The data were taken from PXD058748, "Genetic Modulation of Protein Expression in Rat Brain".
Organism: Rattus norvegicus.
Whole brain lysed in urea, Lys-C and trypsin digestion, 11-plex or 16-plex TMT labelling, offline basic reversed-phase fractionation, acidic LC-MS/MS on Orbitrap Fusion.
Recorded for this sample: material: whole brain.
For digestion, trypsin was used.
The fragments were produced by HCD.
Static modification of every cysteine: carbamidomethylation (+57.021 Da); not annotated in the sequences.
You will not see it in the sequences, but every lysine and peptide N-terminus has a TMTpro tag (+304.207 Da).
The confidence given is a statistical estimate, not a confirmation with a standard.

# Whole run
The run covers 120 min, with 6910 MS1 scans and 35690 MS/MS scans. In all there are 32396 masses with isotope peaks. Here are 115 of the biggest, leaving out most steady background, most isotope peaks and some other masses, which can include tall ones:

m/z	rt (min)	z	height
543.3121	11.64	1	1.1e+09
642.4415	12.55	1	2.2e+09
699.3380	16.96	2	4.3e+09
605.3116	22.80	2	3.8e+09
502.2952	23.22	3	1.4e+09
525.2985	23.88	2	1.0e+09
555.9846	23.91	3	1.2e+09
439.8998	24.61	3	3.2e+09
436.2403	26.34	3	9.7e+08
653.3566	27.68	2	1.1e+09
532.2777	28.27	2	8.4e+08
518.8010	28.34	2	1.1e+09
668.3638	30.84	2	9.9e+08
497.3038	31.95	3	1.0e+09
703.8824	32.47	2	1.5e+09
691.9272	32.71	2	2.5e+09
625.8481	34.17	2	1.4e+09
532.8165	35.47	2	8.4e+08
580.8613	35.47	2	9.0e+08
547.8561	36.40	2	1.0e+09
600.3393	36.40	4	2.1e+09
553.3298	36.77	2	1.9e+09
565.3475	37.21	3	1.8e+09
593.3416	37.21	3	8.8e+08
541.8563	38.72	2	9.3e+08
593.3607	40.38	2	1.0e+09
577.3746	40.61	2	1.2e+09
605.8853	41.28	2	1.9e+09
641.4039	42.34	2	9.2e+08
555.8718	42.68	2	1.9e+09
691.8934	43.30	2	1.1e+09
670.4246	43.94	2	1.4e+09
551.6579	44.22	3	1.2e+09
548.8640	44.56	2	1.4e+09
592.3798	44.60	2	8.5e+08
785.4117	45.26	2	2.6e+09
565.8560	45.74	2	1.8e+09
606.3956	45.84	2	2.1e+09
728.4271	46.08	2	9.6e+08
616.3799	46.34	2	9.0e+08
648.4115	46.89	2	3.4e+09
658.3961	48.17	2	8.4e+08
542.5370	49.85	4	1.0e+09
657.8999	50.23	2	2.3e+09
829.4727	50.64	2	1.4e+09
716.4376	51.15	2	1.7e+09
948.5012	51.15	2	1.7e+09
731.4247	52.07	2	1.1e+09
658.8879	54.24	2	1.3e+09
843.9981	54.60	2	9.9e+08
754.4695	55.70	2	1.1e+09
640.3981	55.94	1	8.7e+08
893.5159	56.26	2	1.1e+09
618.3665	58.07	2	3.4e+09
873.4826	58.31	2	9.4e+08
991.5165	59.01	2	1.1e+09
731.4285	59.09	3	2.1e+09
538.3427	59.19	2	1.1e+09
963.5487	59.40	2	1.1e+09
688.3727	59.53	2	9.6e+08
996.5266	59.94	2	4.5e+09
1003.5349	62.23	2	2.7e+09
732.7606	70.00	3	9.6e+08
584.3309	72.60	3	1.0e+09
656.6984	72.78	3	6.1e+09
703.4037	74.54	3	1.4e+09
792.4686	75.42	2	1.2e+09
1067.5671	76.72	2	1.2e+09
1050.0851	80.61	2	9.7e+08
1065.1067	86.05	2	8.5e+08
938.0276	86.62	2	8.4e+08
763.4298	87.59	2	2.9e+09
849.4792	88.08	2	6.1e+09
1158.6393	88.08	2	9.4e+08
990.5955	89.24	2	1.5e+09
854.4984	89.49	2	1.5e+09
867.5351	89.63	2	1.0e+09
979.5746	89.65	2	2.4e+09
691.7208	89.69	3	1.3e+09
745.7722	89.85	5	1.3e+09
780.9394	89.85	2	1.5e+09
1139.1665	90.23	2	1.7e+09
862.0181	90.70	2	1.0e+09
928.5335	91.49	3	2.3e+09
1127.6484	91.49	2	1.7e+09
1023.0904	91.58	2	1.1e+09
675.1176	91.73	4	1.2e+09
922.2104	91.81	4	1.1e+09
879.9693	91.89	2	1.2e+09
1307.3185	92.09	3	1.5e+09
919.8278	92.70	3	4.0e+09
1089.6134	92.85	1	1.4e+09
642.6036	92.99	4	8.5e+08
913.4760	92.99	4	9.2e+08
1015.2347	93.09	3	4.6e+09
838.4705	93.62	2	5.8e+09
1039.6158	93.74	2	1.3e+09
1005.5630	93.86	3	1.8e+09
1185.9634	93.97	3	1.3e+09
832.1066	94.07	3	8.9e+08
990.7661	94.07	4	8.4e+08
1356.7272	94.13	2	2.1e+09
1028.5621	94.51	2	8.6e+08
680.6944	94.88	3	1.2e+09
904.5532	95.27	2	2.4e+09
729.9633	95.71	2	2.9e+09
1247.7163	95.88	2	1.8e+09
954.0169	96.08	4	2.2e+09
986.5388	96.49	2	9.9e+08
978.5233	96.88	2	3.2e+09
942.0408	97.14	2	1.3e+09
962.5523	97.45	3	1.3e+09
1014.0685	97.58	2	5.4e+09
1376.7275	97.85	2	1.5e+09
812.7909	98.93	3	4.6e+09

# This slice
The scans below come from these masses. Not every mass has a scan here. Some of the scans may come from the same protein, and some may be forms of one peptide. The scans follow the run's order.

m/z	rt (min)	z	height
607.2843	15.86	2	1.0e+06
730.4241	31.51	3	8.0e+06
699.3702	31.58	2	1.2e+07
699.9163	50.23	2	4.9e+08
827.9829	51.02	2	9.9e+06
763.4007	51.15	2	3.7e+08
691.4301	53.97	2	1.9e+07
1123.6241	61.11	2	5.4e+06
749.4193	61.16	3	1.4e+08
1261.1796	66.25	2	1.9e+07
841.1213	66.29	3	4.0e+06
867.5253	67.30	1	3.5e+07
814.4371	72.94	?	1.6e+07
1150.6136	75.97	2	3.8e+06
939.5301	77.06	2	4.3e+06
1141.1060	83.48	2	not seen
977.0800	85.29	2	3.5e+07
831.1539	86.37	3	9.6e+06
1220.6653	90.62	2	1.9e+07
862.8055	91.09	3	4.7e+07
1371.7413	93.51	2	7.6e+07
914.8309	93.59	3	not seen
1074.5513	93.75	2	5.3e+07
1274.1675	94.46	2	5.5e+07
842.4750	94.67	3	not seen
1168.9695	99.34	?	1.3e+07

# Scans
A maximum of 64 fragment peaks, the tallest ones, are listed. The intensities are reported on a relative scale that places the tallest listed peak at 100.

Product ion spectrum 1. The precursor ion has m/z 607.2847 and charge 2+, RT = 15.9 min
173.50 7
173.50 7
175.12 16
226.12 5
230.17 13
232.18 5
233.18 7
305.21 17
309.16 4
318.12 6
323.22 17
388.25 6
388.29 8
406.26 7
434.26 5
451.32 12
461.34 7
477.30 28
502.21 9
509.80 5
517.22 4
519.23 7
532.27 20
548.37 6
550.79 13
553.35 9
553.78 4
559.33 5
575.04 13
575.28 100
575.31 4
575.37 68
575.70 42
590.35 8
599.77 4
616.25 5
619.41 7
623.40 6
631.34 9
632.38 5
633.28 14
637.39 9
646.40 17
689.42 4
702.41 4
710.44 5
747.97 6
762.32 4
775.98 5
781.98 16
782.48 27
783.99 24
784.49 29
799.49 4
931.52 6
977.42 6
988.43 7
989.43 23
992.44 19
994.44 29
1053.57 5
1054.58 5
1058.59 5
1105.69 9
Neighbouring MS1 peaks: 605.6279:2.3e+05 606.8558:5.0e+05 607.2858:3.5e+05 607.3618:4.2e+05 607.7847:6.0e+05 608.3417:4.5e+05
Top candidate: M(ox)ENPSCR
Confidence: very likely
Protein: AT-rich interactive domain-containing protein 2 (Arid2, D3ZJU0)
Peaks accounted for:
575.28 prec-CH4SO(2+)
305.21 tag ion
175.12 y1
633.28 y5
631.34 b3-CH4SO
502.21 y4-NH3
519.23 y4
318.12 y2-NH3
616.25 y5-NH3
762.32 y6

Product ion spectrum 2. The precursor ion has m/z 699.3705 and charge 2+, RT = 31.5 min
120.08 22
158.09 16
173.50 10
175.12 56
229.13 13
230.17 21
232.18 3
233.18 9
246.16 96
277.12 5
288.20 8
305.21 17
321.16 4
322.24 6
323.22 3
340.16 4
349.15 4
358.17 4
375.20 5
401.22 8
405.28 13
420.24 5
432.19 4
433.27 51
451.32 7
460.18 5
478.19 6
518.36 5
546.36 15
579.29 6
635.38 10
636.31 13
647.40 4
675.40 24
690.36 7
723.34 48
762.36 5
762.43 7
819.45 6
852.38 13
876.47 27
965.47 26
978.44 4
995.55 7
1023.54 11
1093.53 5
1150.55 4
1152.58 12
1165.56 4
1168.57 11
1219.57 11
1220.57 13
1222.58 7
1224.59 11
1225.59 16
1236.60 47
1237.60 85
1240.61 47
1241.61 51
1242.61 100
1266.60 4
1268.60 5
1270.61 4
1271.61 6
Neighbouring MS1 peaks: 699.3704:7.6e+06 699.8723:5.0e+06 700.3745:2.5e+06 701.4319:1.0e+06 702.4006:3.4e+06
Top candidate: QLESGGFEAR
Confidence: near certain
Protein: Exocyst complex component 8 (Exoc8, O54924)
Peaks accounted for:
246.16 y2
175.12 y1
433.27 b1
723.34 y7
876.47 b6
965.47 y9
675.40 b3
120.08 Imm-F
305.21 tag ion
158.09 y1-NH3
546.36 b2
852.38 y8
636.31 y6
405.28 a1
229.13 y2-NH3
1152.58 b8
1023.54 b7
690.36 prec-H2O(2+)
995.55 a7
762.43 b4
579.29 y5
819.45 b5
375.20 y3
277.12 internal-FE
518.36 a2
349.15 internal-SGGF
358.17 y3-NH3
647.40 a3

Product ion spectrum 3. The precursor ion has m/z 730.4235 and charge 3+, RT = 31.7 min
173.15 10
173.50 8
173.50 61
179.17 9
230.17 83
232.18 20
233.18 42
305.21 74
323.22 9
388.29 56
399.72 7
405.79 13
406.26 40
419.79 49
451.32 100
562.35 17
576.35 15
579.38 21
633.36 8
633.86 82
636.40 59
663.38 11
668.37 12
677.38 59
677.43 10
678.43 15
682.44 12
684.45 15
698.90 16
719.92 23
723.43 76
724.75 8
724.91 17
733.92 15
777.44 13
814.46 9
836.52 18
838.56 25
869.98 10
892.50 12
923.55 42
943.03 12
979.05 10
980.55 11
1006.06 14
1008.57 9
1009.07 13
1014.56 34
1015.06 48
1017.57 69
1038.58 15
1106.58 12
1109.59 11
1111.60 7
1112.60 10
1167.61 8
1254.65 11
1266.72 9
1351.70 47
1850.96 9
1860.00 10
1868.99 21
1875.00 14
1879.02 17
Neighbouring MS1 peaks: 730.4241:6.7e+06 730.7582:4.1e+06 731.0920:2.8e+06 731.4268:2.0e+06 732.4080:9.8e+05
Top candidate: TKPSEDSLSGQK
Confidence: near certain
Protein: FMR1 autosomal homolog 2 (Fxr2, A0A8J8YNR6)
Peaks accounted for:
451.32 y1
633.86 b6(2+)
723.43 y4
305.21 tag ion
677.38 b7(2+)
636.40 y3
419.79 b2(2+)
1351.70 y10
923.55 y6
406.26 b1
838.56 b2
579.38 y2
836.52 y5
724.91 b8-H2O(2+)
562.35 y2-NH3
733.92 b8(2+)
576.35 b5(2+)
1038.58 y7
777.44 b9(2+)
892.50 y11(2+)
668.37 b7-H2O(2+)
1254.65 y9
869.98 b11(2+)
1266.72 b6
724.75 prec-NH3(3+)
1167.61 y8

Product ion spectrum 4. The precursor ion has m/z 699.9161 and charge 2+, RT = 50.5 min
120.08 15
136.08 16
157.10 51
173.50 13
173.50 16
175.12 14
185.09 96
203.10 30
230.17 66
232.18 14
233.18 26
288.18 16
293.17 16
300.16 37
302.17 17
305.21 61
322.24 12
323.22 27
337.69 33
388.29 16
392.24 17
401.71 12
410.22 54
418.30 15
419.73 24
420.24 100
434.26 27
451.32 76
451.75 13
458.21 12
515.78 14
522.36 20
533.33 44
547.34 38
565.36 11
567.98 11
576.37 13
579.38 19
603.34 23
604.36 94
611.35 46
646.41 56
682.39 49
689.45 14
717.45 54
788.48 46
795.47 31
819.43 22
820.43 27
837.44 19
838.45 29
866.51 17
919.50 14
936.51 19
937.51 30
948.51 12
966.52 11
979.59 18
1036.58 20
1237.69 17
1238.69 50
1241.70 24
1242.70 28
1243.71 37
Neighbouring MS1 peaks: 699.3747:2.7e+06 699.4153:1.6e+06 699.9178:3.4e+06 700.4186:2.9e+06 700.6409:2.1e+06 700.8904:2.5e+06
Top candidate: DLALACK
Confidence: near certain
Protein: Hsc70-interacting protein (St13, P50503)
Peaks accounted for:
420.24 b1
604.36 b3
451.32 y1
305.21 tag ion
717.45 b4
682.39 y3
611.35 y2
788.48 b5
533.33 b2
795.47 y4
979.59 y6
866.51 y5
689.45 a4
576.37 a3
948.51 b6

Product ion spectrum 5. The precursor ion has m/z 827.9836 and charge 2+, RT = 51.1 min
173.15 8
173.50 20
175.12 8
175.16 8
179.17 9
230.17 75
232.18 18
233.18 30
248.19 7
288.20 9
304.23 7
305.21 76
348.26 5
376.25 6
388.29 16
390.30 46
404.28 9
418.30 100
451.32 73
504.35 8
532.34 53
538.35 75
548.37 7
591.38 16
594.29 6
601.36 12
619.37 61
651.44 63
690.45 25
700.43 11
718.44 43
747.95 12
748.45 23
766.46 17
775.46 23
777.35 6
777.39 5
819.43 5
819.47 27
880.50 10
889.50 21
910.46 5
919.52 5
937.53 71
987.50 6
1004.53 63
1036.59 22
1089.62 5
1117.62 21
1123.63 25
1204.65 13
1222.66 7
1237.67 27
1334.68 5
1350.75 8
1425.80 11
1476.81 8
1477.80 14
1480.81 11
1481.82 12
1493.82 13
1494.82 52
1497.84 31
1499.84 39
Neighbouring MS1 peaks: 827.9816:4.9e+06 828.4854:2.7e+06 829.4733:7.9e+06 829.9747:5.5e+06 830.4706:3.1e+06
Top candidate: LNSVGNDLSK
Confidence: near certain
Protein: Integrin beta (Itgb8, A0ABK0L719)
Peaks accounted for:
418.30 b1
305.21 tag ion
538.35 y2
451.32 y1
937.53 y6
651.44 y3
1004.53 b7
619.37 b3
532.34 b2
390.30 a1
718.44 b4
1237.67 y9
819.47 prec-NH3(2+)
690.45 a4
1123.63 y8
748.45 y4-H2O
775.46 b5
1036.59 y7
889.50 b6
1117.62 b8
766.46 y4
591.38 a3
1204.65 b9
601.36 b3-H2O
700.43 b4-H2O
880.50 y5
504.35 a2
987.50 b7-NH3
919.52 y6-H2O
1089.62 a8

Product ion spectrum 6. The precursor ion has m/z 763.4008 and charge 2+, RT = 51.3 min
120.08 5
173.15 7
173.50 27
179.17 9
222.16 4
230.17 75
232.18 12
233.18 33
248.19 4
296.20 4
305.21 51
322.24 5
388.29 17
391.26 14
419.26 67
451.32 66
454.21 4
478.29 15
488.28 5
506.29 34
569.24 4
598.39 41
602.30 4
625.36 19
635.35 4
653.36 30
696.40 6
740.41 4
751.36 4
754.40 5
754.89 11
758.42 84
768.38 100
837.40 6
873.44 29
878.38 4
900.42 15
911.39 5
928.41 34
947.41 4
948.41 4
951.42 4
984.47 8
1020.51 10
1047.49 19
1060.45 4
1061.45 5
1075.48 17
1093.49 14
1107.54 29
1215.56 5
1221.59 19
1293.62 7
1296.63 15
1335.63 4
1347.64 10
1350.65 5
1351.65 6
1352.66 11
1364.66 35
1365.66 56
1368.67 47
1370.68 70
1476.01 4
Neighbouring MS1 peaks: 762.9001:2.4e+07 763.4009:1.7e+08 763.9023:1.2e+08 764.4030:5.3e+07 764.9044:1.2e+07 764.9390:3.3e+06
Top candidate: NSFDCFK
Confidence: near certain
Protein: Electrogenic aspartate/glutamate antiporter SLC25A12, mitochondrial (Slc25a12, F1LX07) (or a close relative)
Peaks accounted for:
768.38 b4
758.42 y3
419.26 b1
451.32 y1
305.21 tag ion
598.39 y2
506.29 b2
928.41 b5
653.36 b3
873.44 y4
1107.54 y6
1047.49 a6
625.36 a3
1075.48 b6
478.29 a2
900.42 a5
391.26 a1
754.89 prec-NH3(2+)
1020.51 y5
911.39 b5-NH3
488.28 b2-H2O
754.40 prec-H2O(2+)
120.08 Imm-F
751.36 b4-NH3
740.41 y3-H2O
635.35 b3-H2O

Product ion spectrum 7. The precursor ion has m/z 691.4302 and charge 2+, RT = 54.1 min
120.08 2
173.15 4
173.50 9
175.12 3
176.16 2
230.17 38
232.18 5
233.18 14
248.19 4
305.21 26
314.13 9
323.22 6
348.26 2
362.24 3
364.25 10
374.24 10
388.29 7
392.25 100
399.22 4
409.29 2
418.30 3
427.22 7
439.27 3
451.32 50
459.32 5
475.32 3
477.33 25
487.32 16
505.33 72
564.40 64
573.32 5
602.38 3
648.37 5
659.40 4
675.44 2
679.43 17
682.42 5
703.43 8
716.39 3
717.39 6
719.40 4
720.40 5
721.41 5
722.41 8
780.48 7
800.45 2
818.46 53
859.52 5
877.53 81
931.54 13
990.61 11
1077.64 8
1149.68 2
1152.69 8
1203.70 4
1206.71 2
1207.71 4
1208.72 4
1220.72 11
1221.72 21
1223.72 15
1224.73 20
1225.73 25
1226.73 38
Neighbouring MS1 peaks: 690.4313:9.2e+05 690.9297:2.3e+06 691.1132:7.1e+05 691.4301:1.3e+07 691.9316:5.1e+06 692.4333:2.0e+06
Top candidate: SLPTDLK
Confidence: near certain
Protein: Syntaxin-binding protein 5 (Stxbp5, Q9WU70)
Peaks accounted for:
392.25 b1
877.53 y5
505.33 b2
564.40 y2
818.46 b5
451.32 y1
305.21 tag ion
477.33 a2
679.43 y3
487.32 b2-H2O
931.54 b6
990.61 y6
364.25 a1
314.13 internal-PTD
703.43 b4
780.48 y4
427.22 internal-LPTD
682.42 prec-H2O(2+)
859.52 y5-H2O
439.27 y5(2+)
602.38 b3
675.44 a4
800.45 b5-H2O

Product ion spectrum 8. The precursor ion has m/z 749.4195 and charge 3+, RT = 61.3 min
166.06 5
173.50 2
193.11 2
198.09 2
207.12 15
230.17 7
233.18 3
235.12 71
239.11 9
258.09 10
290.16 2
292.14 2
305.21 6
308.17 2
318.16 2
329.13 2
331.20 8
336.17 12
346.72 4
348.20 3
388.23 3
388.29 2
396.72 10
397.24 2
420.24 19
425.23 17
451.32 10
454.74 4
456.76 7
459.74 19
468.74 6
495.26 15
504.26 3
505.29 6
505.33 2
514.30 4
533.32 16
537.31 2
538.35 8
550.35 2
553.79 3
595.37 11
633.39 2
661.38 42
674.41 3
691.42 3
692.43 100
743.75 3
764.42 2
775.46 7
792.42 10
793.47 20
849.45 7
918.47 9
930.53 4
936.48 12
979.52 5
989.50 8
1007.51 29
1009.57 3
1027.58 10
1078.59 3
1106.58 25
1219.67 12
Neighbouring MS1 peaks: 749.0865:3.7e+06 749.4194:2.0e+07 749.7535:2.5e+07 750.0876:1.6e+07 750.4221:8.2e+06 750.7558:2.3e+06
Top candidate: DIQMGSAVLPHTPGSK
Confidence: near certain
Protein: Receptor-type tyrosine-protein phosphatase zeta (Ptprz1, Q62656)
Peaks accounted for:
692.43 y4
235.12 internal-PH
661.38 b3
1007.51 b7
1106.58 b8
793.47 y5
420.24 b1
533.32 b2
207.12 internal-PH-CO
936.48 b6
1219.67 b9
336.17 internal-PHT
595.37 y3
792.42 b4
1027.58 y7
451.32 y1
239.11 internal-HT
918.47 b6-H2O
989.50 b7-H2O
538.35 y2
849.45 b5
775.46 y5-H2O
456.76 y6-H2O(2+)
505.29 y7-H2O(2+)
305.21 tag ion
979.52 a7
346.72 y4(2+)
930.53 y6
514.30 y7(2+)
1078.59 a8
1009.57 y7-H2O
674.41 y4-H2O
743.75 prec-NH3(3+)
348.20 internal-LPH
388.23 y5-H2O(2+)
764.42 a4
505.33 a2
633.39 a3
397.24 y5(2+)
318.16 internal-PHT-H2O

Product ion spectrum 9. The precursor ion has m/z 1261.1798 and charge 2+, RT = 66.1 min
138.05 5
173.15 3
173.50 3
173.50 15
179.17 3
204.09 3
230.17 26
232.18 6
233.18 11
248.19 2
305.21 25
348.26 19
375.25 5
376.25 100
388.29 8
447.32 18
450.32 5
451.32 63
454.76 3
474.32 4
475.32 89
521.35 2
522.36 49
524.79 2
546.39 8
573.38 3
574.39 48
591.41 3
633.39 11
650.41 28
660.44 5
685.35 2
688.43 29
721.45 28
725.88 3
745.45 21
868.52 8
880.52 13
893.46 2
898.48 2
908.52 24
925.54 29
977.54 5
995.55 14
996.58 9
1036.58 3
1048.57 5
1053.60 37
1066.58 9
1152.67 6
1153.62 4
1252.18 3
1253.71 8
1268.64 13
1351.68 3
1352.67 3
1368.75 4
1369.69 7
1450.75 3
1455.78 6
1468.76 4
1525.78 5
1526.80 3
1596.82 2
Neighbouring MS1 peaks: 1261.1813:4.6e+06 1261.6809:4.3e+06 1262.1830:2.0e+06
Top candidate: AVVNGYSASDTVGAGFAQAK
Confidence: near certain
Protein: Heat shock 70 kDa protein 12A (Hspa12a, A0A8I6A691)
Peaks accounted for:
376.25 b1
475.32 b2
451.32 y1
522.36 y2
574.39 b3
1053.60 y8
925.54 y6
688.43 b4
721.45 y4
650.41 y3
305.21 tag ion
908.52 b6
745.45 b5
348.26 a1
447.32 a2
995.55 b7
1268.64 b10
880.52 a6
633.39 y3-NH3
1066.58 b8
996.58 y7
546.39 a3
1253.71 y10
868.52 y5
1369.69 b11
1455.78 y12
1152.67 y9
1048.57 b8-H2O
660.44 a4
977.54 b7-H2O
1525.78 b13
1368.75 y11
1153.62 b9
1468.76 b12
1036.58 y8-NH3
1450.75 b12-H2O
1352.67 b11-NH3
1351.68 b11-H2O
1526.80 y13
1252.18 prec-H2O(2+)
1596.82 b14

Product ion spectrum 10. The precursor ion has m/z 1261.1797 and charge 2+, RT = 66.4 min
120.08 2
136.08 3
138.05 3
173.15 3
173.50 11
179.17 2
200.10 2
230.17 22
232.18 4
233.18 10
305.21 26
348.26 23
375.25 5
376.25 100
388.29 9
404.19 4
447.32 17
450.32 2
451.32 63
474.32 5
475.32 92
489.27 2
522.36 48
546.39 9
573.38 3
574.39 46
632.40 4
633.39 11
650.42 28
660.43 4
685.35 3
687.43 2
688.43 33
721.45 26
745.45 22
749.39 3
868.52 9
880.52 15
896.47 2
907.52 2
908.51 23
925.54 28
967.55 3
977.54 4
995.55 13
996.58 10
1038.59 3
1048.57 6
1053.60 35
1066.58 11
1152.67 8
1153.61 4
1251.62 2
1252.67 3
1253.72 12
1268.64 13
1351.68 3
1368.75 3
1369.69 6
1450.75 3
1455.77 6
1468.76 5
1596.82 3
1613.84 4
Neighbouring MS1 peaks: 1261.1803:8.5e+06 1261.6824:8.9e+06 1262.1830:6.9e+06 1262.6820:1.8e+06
Same precursor as scan 9 and at about the same time. Recurring here: that scan's y5, y6, y7, y8, y9, y10, y11 and y12.
Top candidate: AVVNGYSASDTVGAGFAQAK
Confidence: near certain
Protein: Heat shock 70 kDa protein 12A (Hspa12a, A0A8I6A691)
Peaks accounted for:
376.25 b1
475.32 b2
451.32 y1
522.36 y2
574.39 b3
1053.60 y8
688.43 b4
925.54 y6
650.42 y3
721.45 y4
305.21 tag ion
348.26 a1
908.51 b6
745.45 b5
447.32 a2
880.52 a6
1268.64 b10
995.55 b7
1253.72 y10
633.39 y3-NH3
1066.58 b8
996.58 y7
868.52 y5
546.39 a3
1152.67 y9
1048.57 b8-H2O
1369.69 b11
1455.77 y12
1468.76 b12
1153.61 b9
977.54 b7-H2O
660.43 a4
632.40 y3-H2O
1613.84 y14
404.19 internal-GFAQ
1368.75 y11
1252.67 prec-NH3(2+)
1038.59 a8
1596.82 b14
1351.68 b11-H2O
967.55 a7
1450.75 b12-H2O
136.08 Imm-Y
200.10 internal-AQ
120.08 Imm-F
1251.62 b10-NH3

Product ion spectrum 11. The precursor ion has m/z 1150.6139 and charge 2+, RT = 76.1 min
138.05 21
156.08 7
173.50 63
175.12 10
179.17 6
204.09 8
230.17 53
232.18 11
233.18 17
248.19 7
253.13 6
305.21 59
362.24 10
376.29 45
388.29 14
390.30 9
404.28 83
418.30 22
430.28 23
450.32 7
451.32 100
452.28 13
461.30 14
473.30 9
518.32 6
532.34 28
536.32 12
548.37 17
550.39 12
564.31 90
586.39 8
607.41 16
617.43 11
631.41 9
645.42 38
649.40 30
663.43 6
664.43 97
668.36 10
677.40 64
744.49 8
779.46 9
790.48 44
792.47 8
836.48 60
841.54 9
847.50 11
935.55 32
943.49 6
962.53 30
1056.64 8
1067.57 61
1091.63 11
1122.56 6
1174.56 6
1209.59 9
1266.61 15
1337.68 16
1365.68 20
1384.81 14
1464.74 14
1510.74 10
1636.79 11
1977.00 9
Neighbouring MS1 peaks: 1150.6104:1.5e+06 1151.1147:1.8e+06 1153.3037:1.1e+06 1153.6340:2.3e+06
Top candidate: VCILGDCSGVVGDGGVK
Confidence: near certain
Protein: Zinc phosphodiesterase ELAC protein 1 (Elac1, D3ZB91)
Peaks accounted for:
451.32 y1
664.43 y4
564.31 b2
404.28 b1
677.40 b3
836.48 y6
305.21 tag ion
376.29 a1
790.48 b4
935.55 y7
962.53 b6
649.40 a3
1365.68 b10
607.41 y3
1337.68 a10
1266.61 b9
1464.74 b11
550.39 y2
536.32 a2
847.50 b5
1636.79 b13
1091.63 y9
1510.74 y13
1209.59 b8
779.46 y5
1122.56 b7

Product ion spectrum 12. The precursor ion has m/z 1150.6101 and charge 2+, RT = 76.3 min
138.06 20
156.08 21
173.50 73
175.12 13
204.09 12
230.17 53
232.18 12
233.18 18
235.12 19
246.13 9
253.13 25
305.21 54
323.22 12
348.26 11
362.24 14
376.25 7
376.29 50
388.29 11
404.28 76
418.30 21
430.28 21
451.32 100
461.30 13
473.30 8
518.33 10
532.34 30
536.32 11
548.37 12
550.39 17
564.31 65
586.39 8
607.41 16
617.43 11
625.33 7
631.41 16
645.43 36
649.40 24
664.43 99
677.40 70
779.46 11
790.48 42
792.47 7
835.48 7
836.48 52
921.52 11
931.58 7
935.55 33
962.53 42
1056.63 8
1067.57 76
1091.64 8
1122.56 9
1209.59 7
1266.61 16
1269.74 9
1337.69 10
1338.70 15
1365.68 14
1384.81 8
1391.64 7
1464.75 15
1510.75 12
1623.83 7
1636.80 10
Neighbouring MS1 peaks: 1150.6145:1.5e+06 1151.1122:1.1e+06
Same precursor as scan 11 and at about the same time. The peaks in common include scan 11's y2, y3, y4, y5, y6, y7, y9 and y13.
Top candidate: VCILGDCSGVVGDGGVK
Confidence: near certain
Protein: Zinc phosphodiesterase ELAC protein 1 (Elac1, D3ZB91)
Peaks accounted for:
451.32 y1
664.43 y4
404.28 b1
677.40 b3
564.31 b2
305.21 tag ion
836.48 y6
376.29 a1
790.48 b4
962.53 b6
935.55 y7
649.40 a3
550.39 y2
1266.61 b9
607.41 y3
1338.70 y11
1464.75 b11
1365.68 b10
1510.75 y13
779.46 y5
536.32 a2
1636.80 b13
1337.69 a10
1122.56 b7
1091.64 y9
1209.59 b8
1623.83 y14

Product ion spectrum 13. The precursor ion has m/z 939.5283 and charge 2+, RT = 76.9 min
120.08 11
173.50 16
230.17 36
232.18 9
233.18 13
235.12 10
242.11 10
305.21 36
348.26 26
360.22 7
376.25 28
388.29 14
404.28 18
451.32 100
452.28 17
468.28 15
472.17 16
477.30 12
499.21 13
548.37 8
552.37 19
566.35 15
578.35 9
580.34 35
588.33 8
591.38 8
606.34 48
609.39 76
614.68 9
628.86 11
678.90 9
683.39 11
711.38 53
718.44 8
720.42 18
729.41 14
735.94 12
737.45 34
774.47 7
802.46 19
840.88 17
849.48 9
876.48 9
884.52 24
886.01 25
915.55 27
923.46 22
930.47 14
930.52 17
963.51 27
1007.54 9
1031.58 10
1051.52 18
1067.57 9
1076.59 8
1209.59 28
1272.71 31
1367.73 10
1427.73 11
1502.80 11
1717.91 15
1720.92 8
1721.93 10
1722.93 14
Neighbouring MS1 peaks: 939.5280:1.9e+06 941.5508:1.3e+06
Top candidate: ATEPVISFYDK
Confidence: near certain
Protein: Adenylate kinase isoenzyme 1 (Ak1, P39069)
Peaks accounted for:
451.32 y1
606.34 b3
305.21 tag ion
1272.71 y8
376.25 b1
915.55 b6
963.51 y5
348.26 a1
802.46 b5
930.52 prec-H2O(2+)
566.35 y2
729.41 y3
477.30 b2
120.08 Imm-F
1502.80 y10
1427.73 b10
876.48 y4
578.35 a3
1076.59 y6
588.33 y7(2+)
774.47 a5

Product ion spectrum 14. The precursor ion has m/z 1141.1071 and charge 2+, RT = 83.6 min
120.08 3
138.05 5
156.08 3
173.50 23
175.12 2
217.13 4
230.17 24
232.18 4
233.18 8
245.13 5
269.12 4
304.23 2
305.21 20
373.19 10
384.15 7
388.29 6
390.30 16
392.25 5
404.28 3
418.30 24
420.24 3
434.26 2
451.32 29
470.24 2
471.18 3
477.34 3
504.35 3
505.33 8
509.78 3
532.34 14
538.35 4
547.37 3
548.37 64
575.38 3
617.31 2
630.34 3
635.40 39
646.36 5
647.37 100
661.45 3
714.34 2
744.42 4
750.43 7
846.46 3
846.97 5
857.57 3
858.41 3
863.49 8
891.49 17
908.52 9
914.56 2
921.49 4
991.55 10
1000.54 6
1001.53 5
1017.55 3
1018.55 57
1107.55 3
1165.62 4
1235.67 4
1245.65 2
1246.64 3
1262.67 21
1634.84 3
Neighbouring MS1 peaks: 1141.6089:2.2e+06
Top candidate: LNDPFQPFPGNDSPK
Confidence: near certain
Protein: Epidermal growth factor receptor pathway substrate 15 (Eps15, A0A8I5YC99)
Peaks accounted for:
647.37 b3
548.37 y2
1018.55 y7
635.40 y3
451.32 y1
418.30 b1
1262.67 y9
305.21 tag ion
891.49 b5
390.30 a1
532.34 b2
373.19 internal-PFQ
863.49 a5
384.15 internal-PGND
750.43 y4
1000.54 y7-H2O
245.13 internal-PF
1001.53 b6-H2O
744.42 b4
921.49 y6
217.13 internal-PF-CO
269.12 internal-PGN
1165.62 y8
509.78 y7(2+)
504.35 a2
1634.84 y12
846.46 y5-H2O
630.34 b3-NH3
1246.64 b8-NH3
120.08 Imm-F
471.18 internal-PGNDS
617.31 internal-PFQPF
470.24 internal-PFQP
1245.65 b8-H2O

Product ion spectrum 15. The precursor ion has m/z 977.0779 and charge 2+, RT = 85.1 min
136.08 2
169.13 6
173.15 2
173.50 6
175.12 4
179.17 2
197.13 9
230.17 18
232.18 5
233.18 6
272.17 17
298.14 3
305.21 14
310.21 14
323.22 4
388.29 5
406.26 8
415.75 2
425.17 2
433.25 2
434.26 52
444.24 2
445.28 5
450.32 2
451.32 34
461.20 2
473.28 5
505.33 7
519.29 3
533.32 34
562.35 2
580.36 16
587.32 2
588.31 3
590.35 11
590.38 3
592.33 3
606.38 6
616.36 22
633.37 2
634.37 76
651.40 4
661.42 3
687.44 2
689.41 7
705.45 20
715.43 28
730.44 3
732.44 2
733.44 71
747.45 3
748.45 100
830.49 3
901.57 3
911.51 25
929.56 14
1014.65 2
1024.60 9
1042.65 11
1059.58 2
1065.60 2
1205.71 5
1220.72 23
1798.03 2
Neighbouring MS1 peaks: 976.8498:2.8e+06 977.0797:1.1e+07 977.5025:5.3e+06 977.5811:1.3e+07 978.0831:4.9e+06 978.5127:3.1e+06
Top candidate: EVTVPVLYPAEK
Confidence: near certain
Protein: Cell surface glycoprotein MUC18 (Mcam, Q9EPF2)
Peaks accounted for:
748.45 y4
634.37 b3
733.44 b4
434.26 b1
451.32 y1
533.32 b2
715.43 b4-H2O
911.51 y5
1220.72 y8
616.36 b3-H2O
705.45 a4
580.36 y2
310.21 internal-PVL
305.21 tag ion
929.56 b6
1042.65 b7
197.13 internal-VP
1024.60 y6
406.26 a1
505.33 a2
169.13 internal-VP-CO
606.38 a3
473.28 internal-PVLY
1205.71 b8
651.40 y3
830.49 b5
730.44 y4-H2O
901.57 a6
298.14 internal-PAE
562.35 y2-H2O
136.08 Imm-Y
1014.65 a7
461.20 internal-YPAE

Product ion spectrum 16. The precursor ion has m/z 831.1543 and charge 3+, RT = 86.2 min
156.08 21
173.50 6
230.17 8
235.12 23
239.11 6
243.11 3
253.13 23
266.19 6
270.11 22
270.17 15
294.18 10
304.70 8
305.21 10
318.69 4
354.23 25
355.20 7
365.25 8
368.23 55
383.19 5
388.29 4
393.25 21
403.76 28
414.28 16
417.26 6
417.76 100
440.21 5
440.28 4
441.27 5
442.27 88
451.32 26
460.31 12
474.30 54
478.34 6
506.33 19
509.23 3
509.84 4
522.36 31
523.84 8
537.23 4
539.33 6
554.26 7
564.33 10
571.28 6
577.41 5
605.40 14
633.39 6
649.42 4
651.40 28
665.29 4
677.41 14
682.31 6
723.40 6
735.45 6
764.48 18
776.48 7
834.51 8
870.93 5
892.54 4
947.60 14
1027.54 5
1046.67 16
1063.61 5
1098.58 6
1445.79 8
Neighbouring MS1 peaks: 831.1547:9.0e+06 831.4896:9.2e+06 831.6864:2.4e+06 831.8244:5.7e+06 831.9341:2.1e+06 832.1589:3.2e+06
Top candidate: HPPVVLVPGDLGNQLEAK
Confidence: near certain
Protein: Lysosomal phospholipase A and acyltransferase (Pla2g15, Q675A5)
Peaks accounted for:
417.76 b5(2+)
442.27 b1
368.23 b4(2+)
474.30 b6(2+)
522.36 y2
651.40 y3
451.32 y1
270.11 internal-PGD
393.25 internal-PPVV
506.33 internal-PPVVL
764.48 y4
414.28 a1
1046.67 b7
270.17 b2(2+)
605.40 internal-PPVVLV
947.60 b6
305.21 tag ion
294.18 internal-PPV
1445.79 y11
523.84 b7(2+)
834.51 b5
554.26 internal-PGDLGN
633.39 y3-H2O
723.40 y11(2+)
735.45 b4
539.33 b2
383.19 internal-PGDL
440.21 internal-PGDLG
1063.61 y7
892.54 y5
318.69 b3(2+)
243.11 internal-NQ

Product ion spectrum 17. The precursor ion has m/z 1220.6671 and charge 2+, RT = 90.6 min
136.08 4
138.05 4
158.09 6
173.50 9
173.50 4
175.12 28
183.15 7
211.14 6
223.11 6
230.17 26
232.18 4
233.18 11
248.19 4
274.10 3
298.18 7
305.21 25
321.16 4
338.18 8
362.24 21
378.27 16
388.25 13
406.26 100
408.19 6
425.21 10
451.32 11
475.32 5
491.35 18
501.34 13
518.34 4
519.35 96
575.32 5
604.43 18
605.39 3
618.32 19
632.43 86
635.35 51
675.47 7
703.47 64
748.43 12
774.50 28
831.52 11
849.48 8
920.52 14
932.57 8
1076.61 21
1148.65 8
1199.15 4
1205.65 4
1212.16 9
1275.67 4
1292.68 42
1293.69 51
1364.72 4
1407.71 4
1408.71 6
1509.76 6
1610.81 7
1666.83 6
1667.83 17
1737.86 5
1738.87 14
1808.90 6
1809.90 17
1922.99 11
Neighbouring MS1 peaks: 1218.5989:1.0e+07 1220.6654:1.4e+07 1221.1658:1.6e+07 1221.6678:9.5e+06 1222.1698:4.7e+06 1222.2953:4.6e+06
Top candidate: TLLAAGTTDSEGVATLPLSYR
Confidence: near certain
Protein: Family with sequence similarity 171, member A2 (Fam171a2, D3ZT47)
Peaks accounted for:
406.26 b1
519.35 b2
632.43 b3
703.47 b4
635.35 y5
1293.69 y12+i
1292.68 y12
175.12 y1
774.50 b5
305.21 tag ion
1076.61 y10
618.32 y5-NH3
491.35 a2
604.43 a3
378.27 a1
920.52 y8
501.34 b2-H2O
748.43 y6
831.52 b6
425.21 y3
1212.16 prec-NH3(2+)
1148.65 b9
849.48 y7
338.18 y2
932.57 b7
183.15 internal-LP-CO
298.18 internal-PLS
675.47 a4
408.19 y3-NH3
1666.83 y16
158.09 y1-NH3
211.14 internal-LP
1808.90 y18
1408.71 y13+i
1737.86 y17
321.16 y2-NH3
1205.65 y11
1364.72 b11
1407.71 y13
136.08 Imm-Y
274.10 internal-SEG

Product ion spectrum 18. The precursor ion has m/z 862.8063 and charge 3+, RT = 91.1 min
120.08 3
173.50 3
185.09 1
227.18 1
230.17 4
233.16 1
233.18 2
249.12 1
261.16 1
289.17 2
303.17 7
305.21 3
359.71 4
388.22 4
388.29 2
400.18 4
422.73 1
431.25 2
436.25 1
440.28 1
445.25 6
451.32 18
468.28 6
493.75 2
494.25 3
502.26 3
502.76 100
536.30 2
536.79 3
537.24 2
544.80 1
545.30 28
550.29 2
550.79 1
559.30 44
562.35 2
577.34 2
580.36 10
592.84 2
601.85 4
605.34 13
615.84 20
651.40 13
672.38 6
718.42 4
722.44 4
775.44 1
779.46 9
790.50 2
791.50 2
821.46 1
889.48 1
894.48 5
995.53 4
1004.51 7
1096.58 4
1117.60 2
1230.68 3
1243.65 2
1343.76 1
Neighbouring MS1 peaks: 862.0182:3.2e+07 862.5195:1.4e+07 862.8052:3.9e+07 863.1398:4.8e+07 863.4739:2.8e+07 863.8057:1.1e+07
Top candidate: YHLGNDIILFTTDGAAEK
Confidence: near certain
Protein: Beta-galactosidase (Glb1, A6I3N5)
Peaks accounted for:
502.76 b6(2+)
559.30 b7(2+)
615.84 b8(2+)
451.32 y1
651.40 y3
605.34 b2
580.36 y2
779.46 y5
303.17 b2(2+)
1004.51 b6
468.28 b1
672.38 b9(2+)
445.25 b5(2+)
894.48 y6
359.71 b3(2+)
722.44 y4
1096.58 y8
388.22 b4(2+)
995.53 y7
400.18 internal-LGND
718.42 b3
305.21 tag ion
494.25 b6-NH3(2+)
1230.68 b8
120.08 Imm-F
1117.60 b7
577.34 a2
562.35 y2-H2O
493.75 b6-H2O(2+)
1243.65 y9
550.29 b7-H2O(2+)
249.12 internal-FT
440.28 a1
550.79 b7-NH3(2+)
227.18 internal-II
775.44 b4
233.16 internal-LF-CO
261.16 internal-LF
889.48 b5
1343.76 b9

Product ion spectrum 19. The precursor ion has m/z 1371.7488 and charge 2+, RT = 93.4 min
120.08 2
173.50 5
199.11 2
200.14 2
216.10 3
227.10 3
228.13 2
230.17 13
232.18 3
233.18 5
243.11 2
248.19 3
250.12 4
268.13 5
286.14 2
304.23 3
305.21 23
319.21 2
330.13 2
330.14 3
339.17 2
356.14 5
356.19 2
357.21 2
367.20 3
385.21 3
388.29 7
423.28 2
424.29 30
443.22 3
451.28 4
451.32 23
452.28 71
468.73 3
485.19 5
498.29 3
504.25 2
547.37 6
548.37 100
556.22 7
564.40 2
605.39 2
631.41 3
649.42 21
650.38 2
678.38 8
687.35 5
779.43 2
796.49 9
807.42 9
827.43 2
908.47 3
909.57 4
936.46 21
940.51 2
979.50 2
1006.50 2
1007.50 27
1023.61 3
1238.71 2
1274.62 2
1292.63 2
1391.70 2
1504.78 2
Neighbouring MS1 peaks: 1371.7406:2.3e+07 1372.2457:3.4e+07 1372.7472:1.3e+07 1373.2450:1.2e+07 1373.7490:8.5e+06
Top candidate: FPEEEAPSTVLSQNLFTPK
Confidence: near certain
Protein: Dolichyl-diphosphooligosaccharide--protein glycosyltransferase subunit 2 (Rpn2, P25235)
Peaks accounted for:
548.37 y2
452.28 b1
424.29 a1
1007.50 b6
305.21 tag ion
451.32 y1
649.42 y3
936.46 b5
796.49 y4
807.42 b4
678.38 b3
556.22 internal-PEEEA
268.13 internal-PST-H2O
356.14 internal-PEE
485.19 internal-PEEE
909.57 y5
227.10 internal-PE
385.21 internal-PSTV
216.10 internal-SQ
908.47 a5
498.29 internal-PSTVL
443.22 internal-LSQN
631.41 y3-H2O
330.14 internal-SQN
1023.61 y6
1391.70 b10
979.50 a6
199.11 internal-TP
1274.62 b9-H2O
1504.78 b11
286.14 internal-PST
243.11 internal-QN
650.38 a3
1292.63 b9
779.43 a4
1238.71 y8
228.13 internal-NL
330.13 internal-EEA
200.14 internal-NL-CO
120.08 Imm-F
356.19 internal-QNL

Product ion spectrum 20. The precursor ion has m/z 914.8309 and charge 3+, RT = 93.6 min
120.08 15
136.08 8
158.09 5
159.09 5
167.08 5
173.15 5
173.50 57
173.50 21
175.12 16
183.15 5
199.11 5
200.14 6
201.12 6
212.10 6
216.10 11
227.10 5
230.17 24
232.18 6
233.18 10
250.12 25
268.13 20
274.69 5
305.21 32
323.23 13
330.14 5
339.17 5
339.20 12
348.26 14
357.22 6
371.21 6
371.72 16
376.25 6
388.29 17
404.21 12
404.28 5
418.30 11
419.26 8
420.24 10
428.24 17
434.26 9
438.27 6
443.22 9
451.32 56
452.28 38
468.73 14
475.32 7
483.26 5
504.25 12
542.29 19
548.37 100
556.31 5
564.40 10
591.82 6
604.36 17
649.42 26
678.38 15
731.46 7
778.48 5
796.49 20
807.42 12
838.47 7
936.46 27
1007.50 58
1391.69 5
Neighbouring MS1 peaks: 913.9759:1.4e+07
The same neutral mass as scan 19, in a different charge state and at about the same time. Recurring here: that scan's b4, b5, b6, b10, y1, y2, y3 and y4.
Top candidate: FPEEEAPSTVLSQNLFTPK
Confidence: near certain
Protein: Dolichyl-diphosphooligosaccharide--protein glycosyltransferase subunit 2 (Rpn2, P25235)
Peaks accounted for:
548.37 y2
1007.50 b6
451.32 y1
452.28 b1
305.21 tag ion
936.46 b5
649.42 y3
796.49 y4
120.08 Imm-F
678.38 b3
807.42 b4
443.22 internal-LSQN
1391.69 b10
330.14 internal-SQN
778.48 y4-H2O
274.69 y2(2+)

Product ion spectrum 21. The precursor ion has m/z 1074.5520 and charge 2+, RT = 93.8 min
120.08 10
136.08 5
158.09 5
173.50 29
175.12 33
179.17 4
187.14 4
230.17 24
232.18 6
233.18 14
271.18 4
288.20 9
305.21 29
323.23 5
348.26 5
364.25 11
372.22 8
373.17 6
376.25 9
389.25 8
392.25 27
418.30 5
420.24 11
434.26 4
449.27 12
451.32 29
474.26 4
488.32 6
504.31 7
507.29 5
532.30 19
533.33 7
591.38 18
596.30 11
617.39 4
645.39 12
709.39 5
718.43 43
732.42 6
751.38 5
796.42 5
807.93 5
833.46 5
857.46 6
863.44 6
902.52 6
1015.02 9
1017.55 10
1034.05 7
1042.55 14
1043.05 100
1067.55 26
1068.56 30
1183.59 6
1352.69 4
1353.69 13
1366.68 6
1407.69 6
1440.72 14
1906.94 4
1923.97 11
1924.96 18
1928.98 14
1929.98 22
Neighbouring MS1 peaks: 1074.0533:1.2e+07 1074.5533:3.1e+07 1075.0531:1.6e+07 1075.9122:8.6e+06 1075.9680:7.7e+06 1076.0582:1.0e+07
Top candidate: SGM(ox)ISGLDFSDVMVTIR
Confidence: near certain
Protein: Electrogenic aspartate/glutamate antiporter SLC25A12, mitochondrial (Slc25a12, F1LX07)
Peaks accounted for:
718.43 y6
175.12 y1
1068.56 y9+i
305.21 tag ion
392.25 b1
1067.55 y9
532.30 b3-CH4SO
1042.55 prec-CH4SO(2+)
645.39 b4-CH4SO
449.27 b2
596.30 b3
364.25 a1
1017.55 b8-CH4SO
120.08 Imm-F
288.20 y2
372.22 y3-NH3
389.25 y3
1366.68 b11-CH4SO
488.32 y4
732.42 b5-CH4SO
373.17 internal-SGLD
902.52 b7-CH4SO
796.42 b5
709.39 b4
158.09 y1-NH3
833.46 y7
271.18 y2-NH3
1352.69 y12

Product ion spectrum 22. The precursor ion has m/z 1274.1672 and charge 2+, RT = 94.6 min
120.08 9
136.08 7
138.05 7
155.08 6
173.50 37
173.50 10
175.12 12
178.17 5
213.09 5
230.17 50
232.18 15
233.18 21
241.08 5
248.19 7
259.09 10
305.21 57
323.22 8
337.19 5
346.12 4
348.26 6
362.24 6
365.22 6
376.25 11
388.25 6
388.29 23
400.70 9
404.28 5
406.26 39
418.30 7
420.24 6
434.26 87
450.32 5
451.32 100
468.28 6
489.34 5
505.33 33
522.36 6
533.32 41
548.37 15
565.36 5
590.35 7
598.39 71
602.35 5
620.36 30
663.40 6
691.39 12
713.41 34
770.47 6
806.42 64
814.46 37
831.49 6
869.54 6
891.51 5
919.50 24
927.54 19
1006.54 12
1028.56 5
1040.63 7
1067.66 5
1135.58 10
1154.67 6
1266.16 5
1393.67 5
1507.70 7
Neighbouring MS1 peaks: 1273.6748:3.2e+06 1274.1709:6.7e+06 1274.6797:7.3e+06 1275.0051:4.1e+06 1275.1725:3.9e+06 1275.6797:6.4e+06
Top candidate: EVSADLSEEENLLTDFK
Confidence: near certain
Protein: Receptor-type tyrosine-protein phosphatase zeta (Ptprz1, Q62656)
Peaks accounted for:
451.32 y1
434.26 b1
598.39 y2
806.42 b5
305.21 tag ion
533.32 b2
406.26 a1
814.46 y4
713.41 y3
505.33 a2
620.36 b3
919.50 b6
927.54 y5
1006.54 b7
691.39 b4
1135.58 b8
259.09 internal-EE
120.08 Imm-F
1507.70 b11
1040.63 y6
1154.67 y7
663.40 a4
1393.67 b10
241.08 internal-EE-H2O
602.35 b3-H2O
891.51 a6
346.12 internal-SEE

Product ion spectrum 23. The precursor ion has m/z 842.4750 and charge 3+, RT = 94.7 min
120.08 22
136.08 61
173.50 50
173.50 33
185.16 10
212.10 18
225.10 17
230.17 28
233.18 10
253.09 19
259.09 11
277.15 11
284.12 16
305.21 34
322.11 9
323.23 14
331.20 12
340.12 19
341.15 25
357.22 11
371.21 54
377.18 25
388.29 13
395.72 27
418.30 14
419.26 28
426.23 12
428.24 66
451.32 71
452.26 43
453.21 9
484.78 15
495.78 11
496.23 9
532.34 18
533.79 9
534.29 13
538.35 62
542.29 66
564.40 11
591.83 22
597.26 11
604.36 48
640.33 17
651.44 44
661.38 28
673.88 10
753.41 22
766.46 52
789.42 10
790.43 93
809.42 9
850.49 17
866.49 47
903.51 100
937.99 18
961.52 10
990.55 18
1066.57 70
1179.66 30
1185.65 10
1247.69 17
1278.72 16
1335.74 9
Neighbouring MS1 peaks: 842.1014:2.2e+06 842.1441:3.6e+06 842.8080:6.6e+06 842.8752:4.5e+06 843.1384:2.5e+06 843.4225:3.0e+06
Top candidate: NLEELYLVGSLSHDISK
Confidence: near certain
Protein: Volume-regulated anion channel subunit LRRC8C (Lrrc8c, Q498T9)
Peaks accounted for:
903.51 b5
790.43 b4
451.32 y1
1066.57 b6
538.35 y2
136.08 Imm-Y
766.46 y4
651.44 y3
452.26 y5(2+)
305.21 tag ion
1179.66 b7
661.38 b3
419.26 b1
340.12 internal-SHD
253.09 internal-HD
532.34 b2
990.55 y6
937.99 b14(2+)
225.10 internal-SH
1247.69 y9
1278.72 b8
259.09 internal-EE
277.15 internal-LY
495.78 y6(2+)
673.88 y10(2+)
1335.74 b9
322.11 internal-SHD-H2O
453.21 internal-LSHD

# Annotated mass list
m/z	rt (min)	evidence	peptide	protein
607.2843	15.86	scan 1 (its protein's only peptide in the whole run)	M(ox)ENPSCR	Arid2 (rests on one peptide)
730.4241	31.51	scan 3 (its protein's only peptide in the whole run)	TKPSEDSLSGQK	Fxr2 (rests on one peptide)
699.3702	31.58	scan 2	QLESGGFEAR	Exoc8
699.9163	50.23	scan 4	DLALACK	St13
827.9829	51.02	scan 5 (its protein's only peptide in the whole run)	LNSVGNDLSK	Itgb8 (rests on one peptide)
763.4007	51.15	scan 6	NSFDCFK	Slc25a12 (or a close relative)
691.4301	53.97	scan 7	SLPTDLK	Stxbp5
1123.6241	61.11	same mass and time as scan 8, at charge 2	DIQMGSAVLPHTPGSK	Ptprz1
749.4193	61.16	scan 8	DIQMGSAVLPHTPGSK	Ptprz1
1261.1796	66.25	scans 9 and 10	AVVNGYSASDTVGAGFAQAK	Hspa12a
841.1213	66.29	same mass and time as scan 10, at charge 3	AVVNGYSASDTVGAGFAQAK	Hspa12a
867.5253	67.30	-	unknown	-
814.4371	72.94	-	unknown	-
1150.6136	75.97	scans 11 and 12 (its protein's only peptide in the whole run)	VCILGDCSGVVGDGGVK	Elac1 (rests on one peptide)
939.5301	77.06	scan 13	ATEPVISFYDK	Ak1
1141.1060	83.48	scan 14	LNDPFQPFPGNDSPK	Eps15
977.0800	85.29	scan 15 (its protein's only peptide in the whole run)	EVTVPVLYPAEK	Mcam (rests on one peptide)
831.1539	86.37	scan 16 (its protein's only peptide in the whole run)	HPPVVLVPGDLGNQLEAK	Pla2g15 (rests on one peptide)
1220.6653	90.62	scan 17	TLLAAGTTDSEGVATLPLSYR	Fam171a2
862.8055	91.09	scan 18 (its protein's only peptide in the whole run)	YHLGNDIILFTTDGAAEK	Glb1 (rests on one peptide)
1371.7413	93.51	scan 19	FPEEEAPSTVLSQNLFTPK	Rpn2
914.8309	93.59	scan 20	FPEEEAPSTVLSQNLFTPK	Rpn2
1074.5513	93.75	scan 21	SGM(ox)ISGLDFSDVMVTIR	Slc25a12
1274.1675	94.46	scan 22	EVSADLSEEENLLTDFK	Ptprz1
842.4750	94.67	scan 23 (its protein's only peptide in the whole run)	NLEELYLVGSLSHDISK	Lrrc8c (rests on one peptide)
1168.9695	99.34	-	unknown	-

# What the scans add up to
- Scans 6 and 21: 2 peptides of Electrogenic aspartate/glutamate antiporter SLC25A12, mitochondrial (Slc25a12, F1LX07). These scans cover residues 174-190 and 370-376 of its 676 residues. 1 of the peptides could also come from a close relative.
- Scans 8 and 22: 2 peptides of Receptor-type tyrosine-protein phosphatase zeta (Ptprz1, Q62656). These scans cover residues 570-586 and 1524-1539 of its 2316 residues.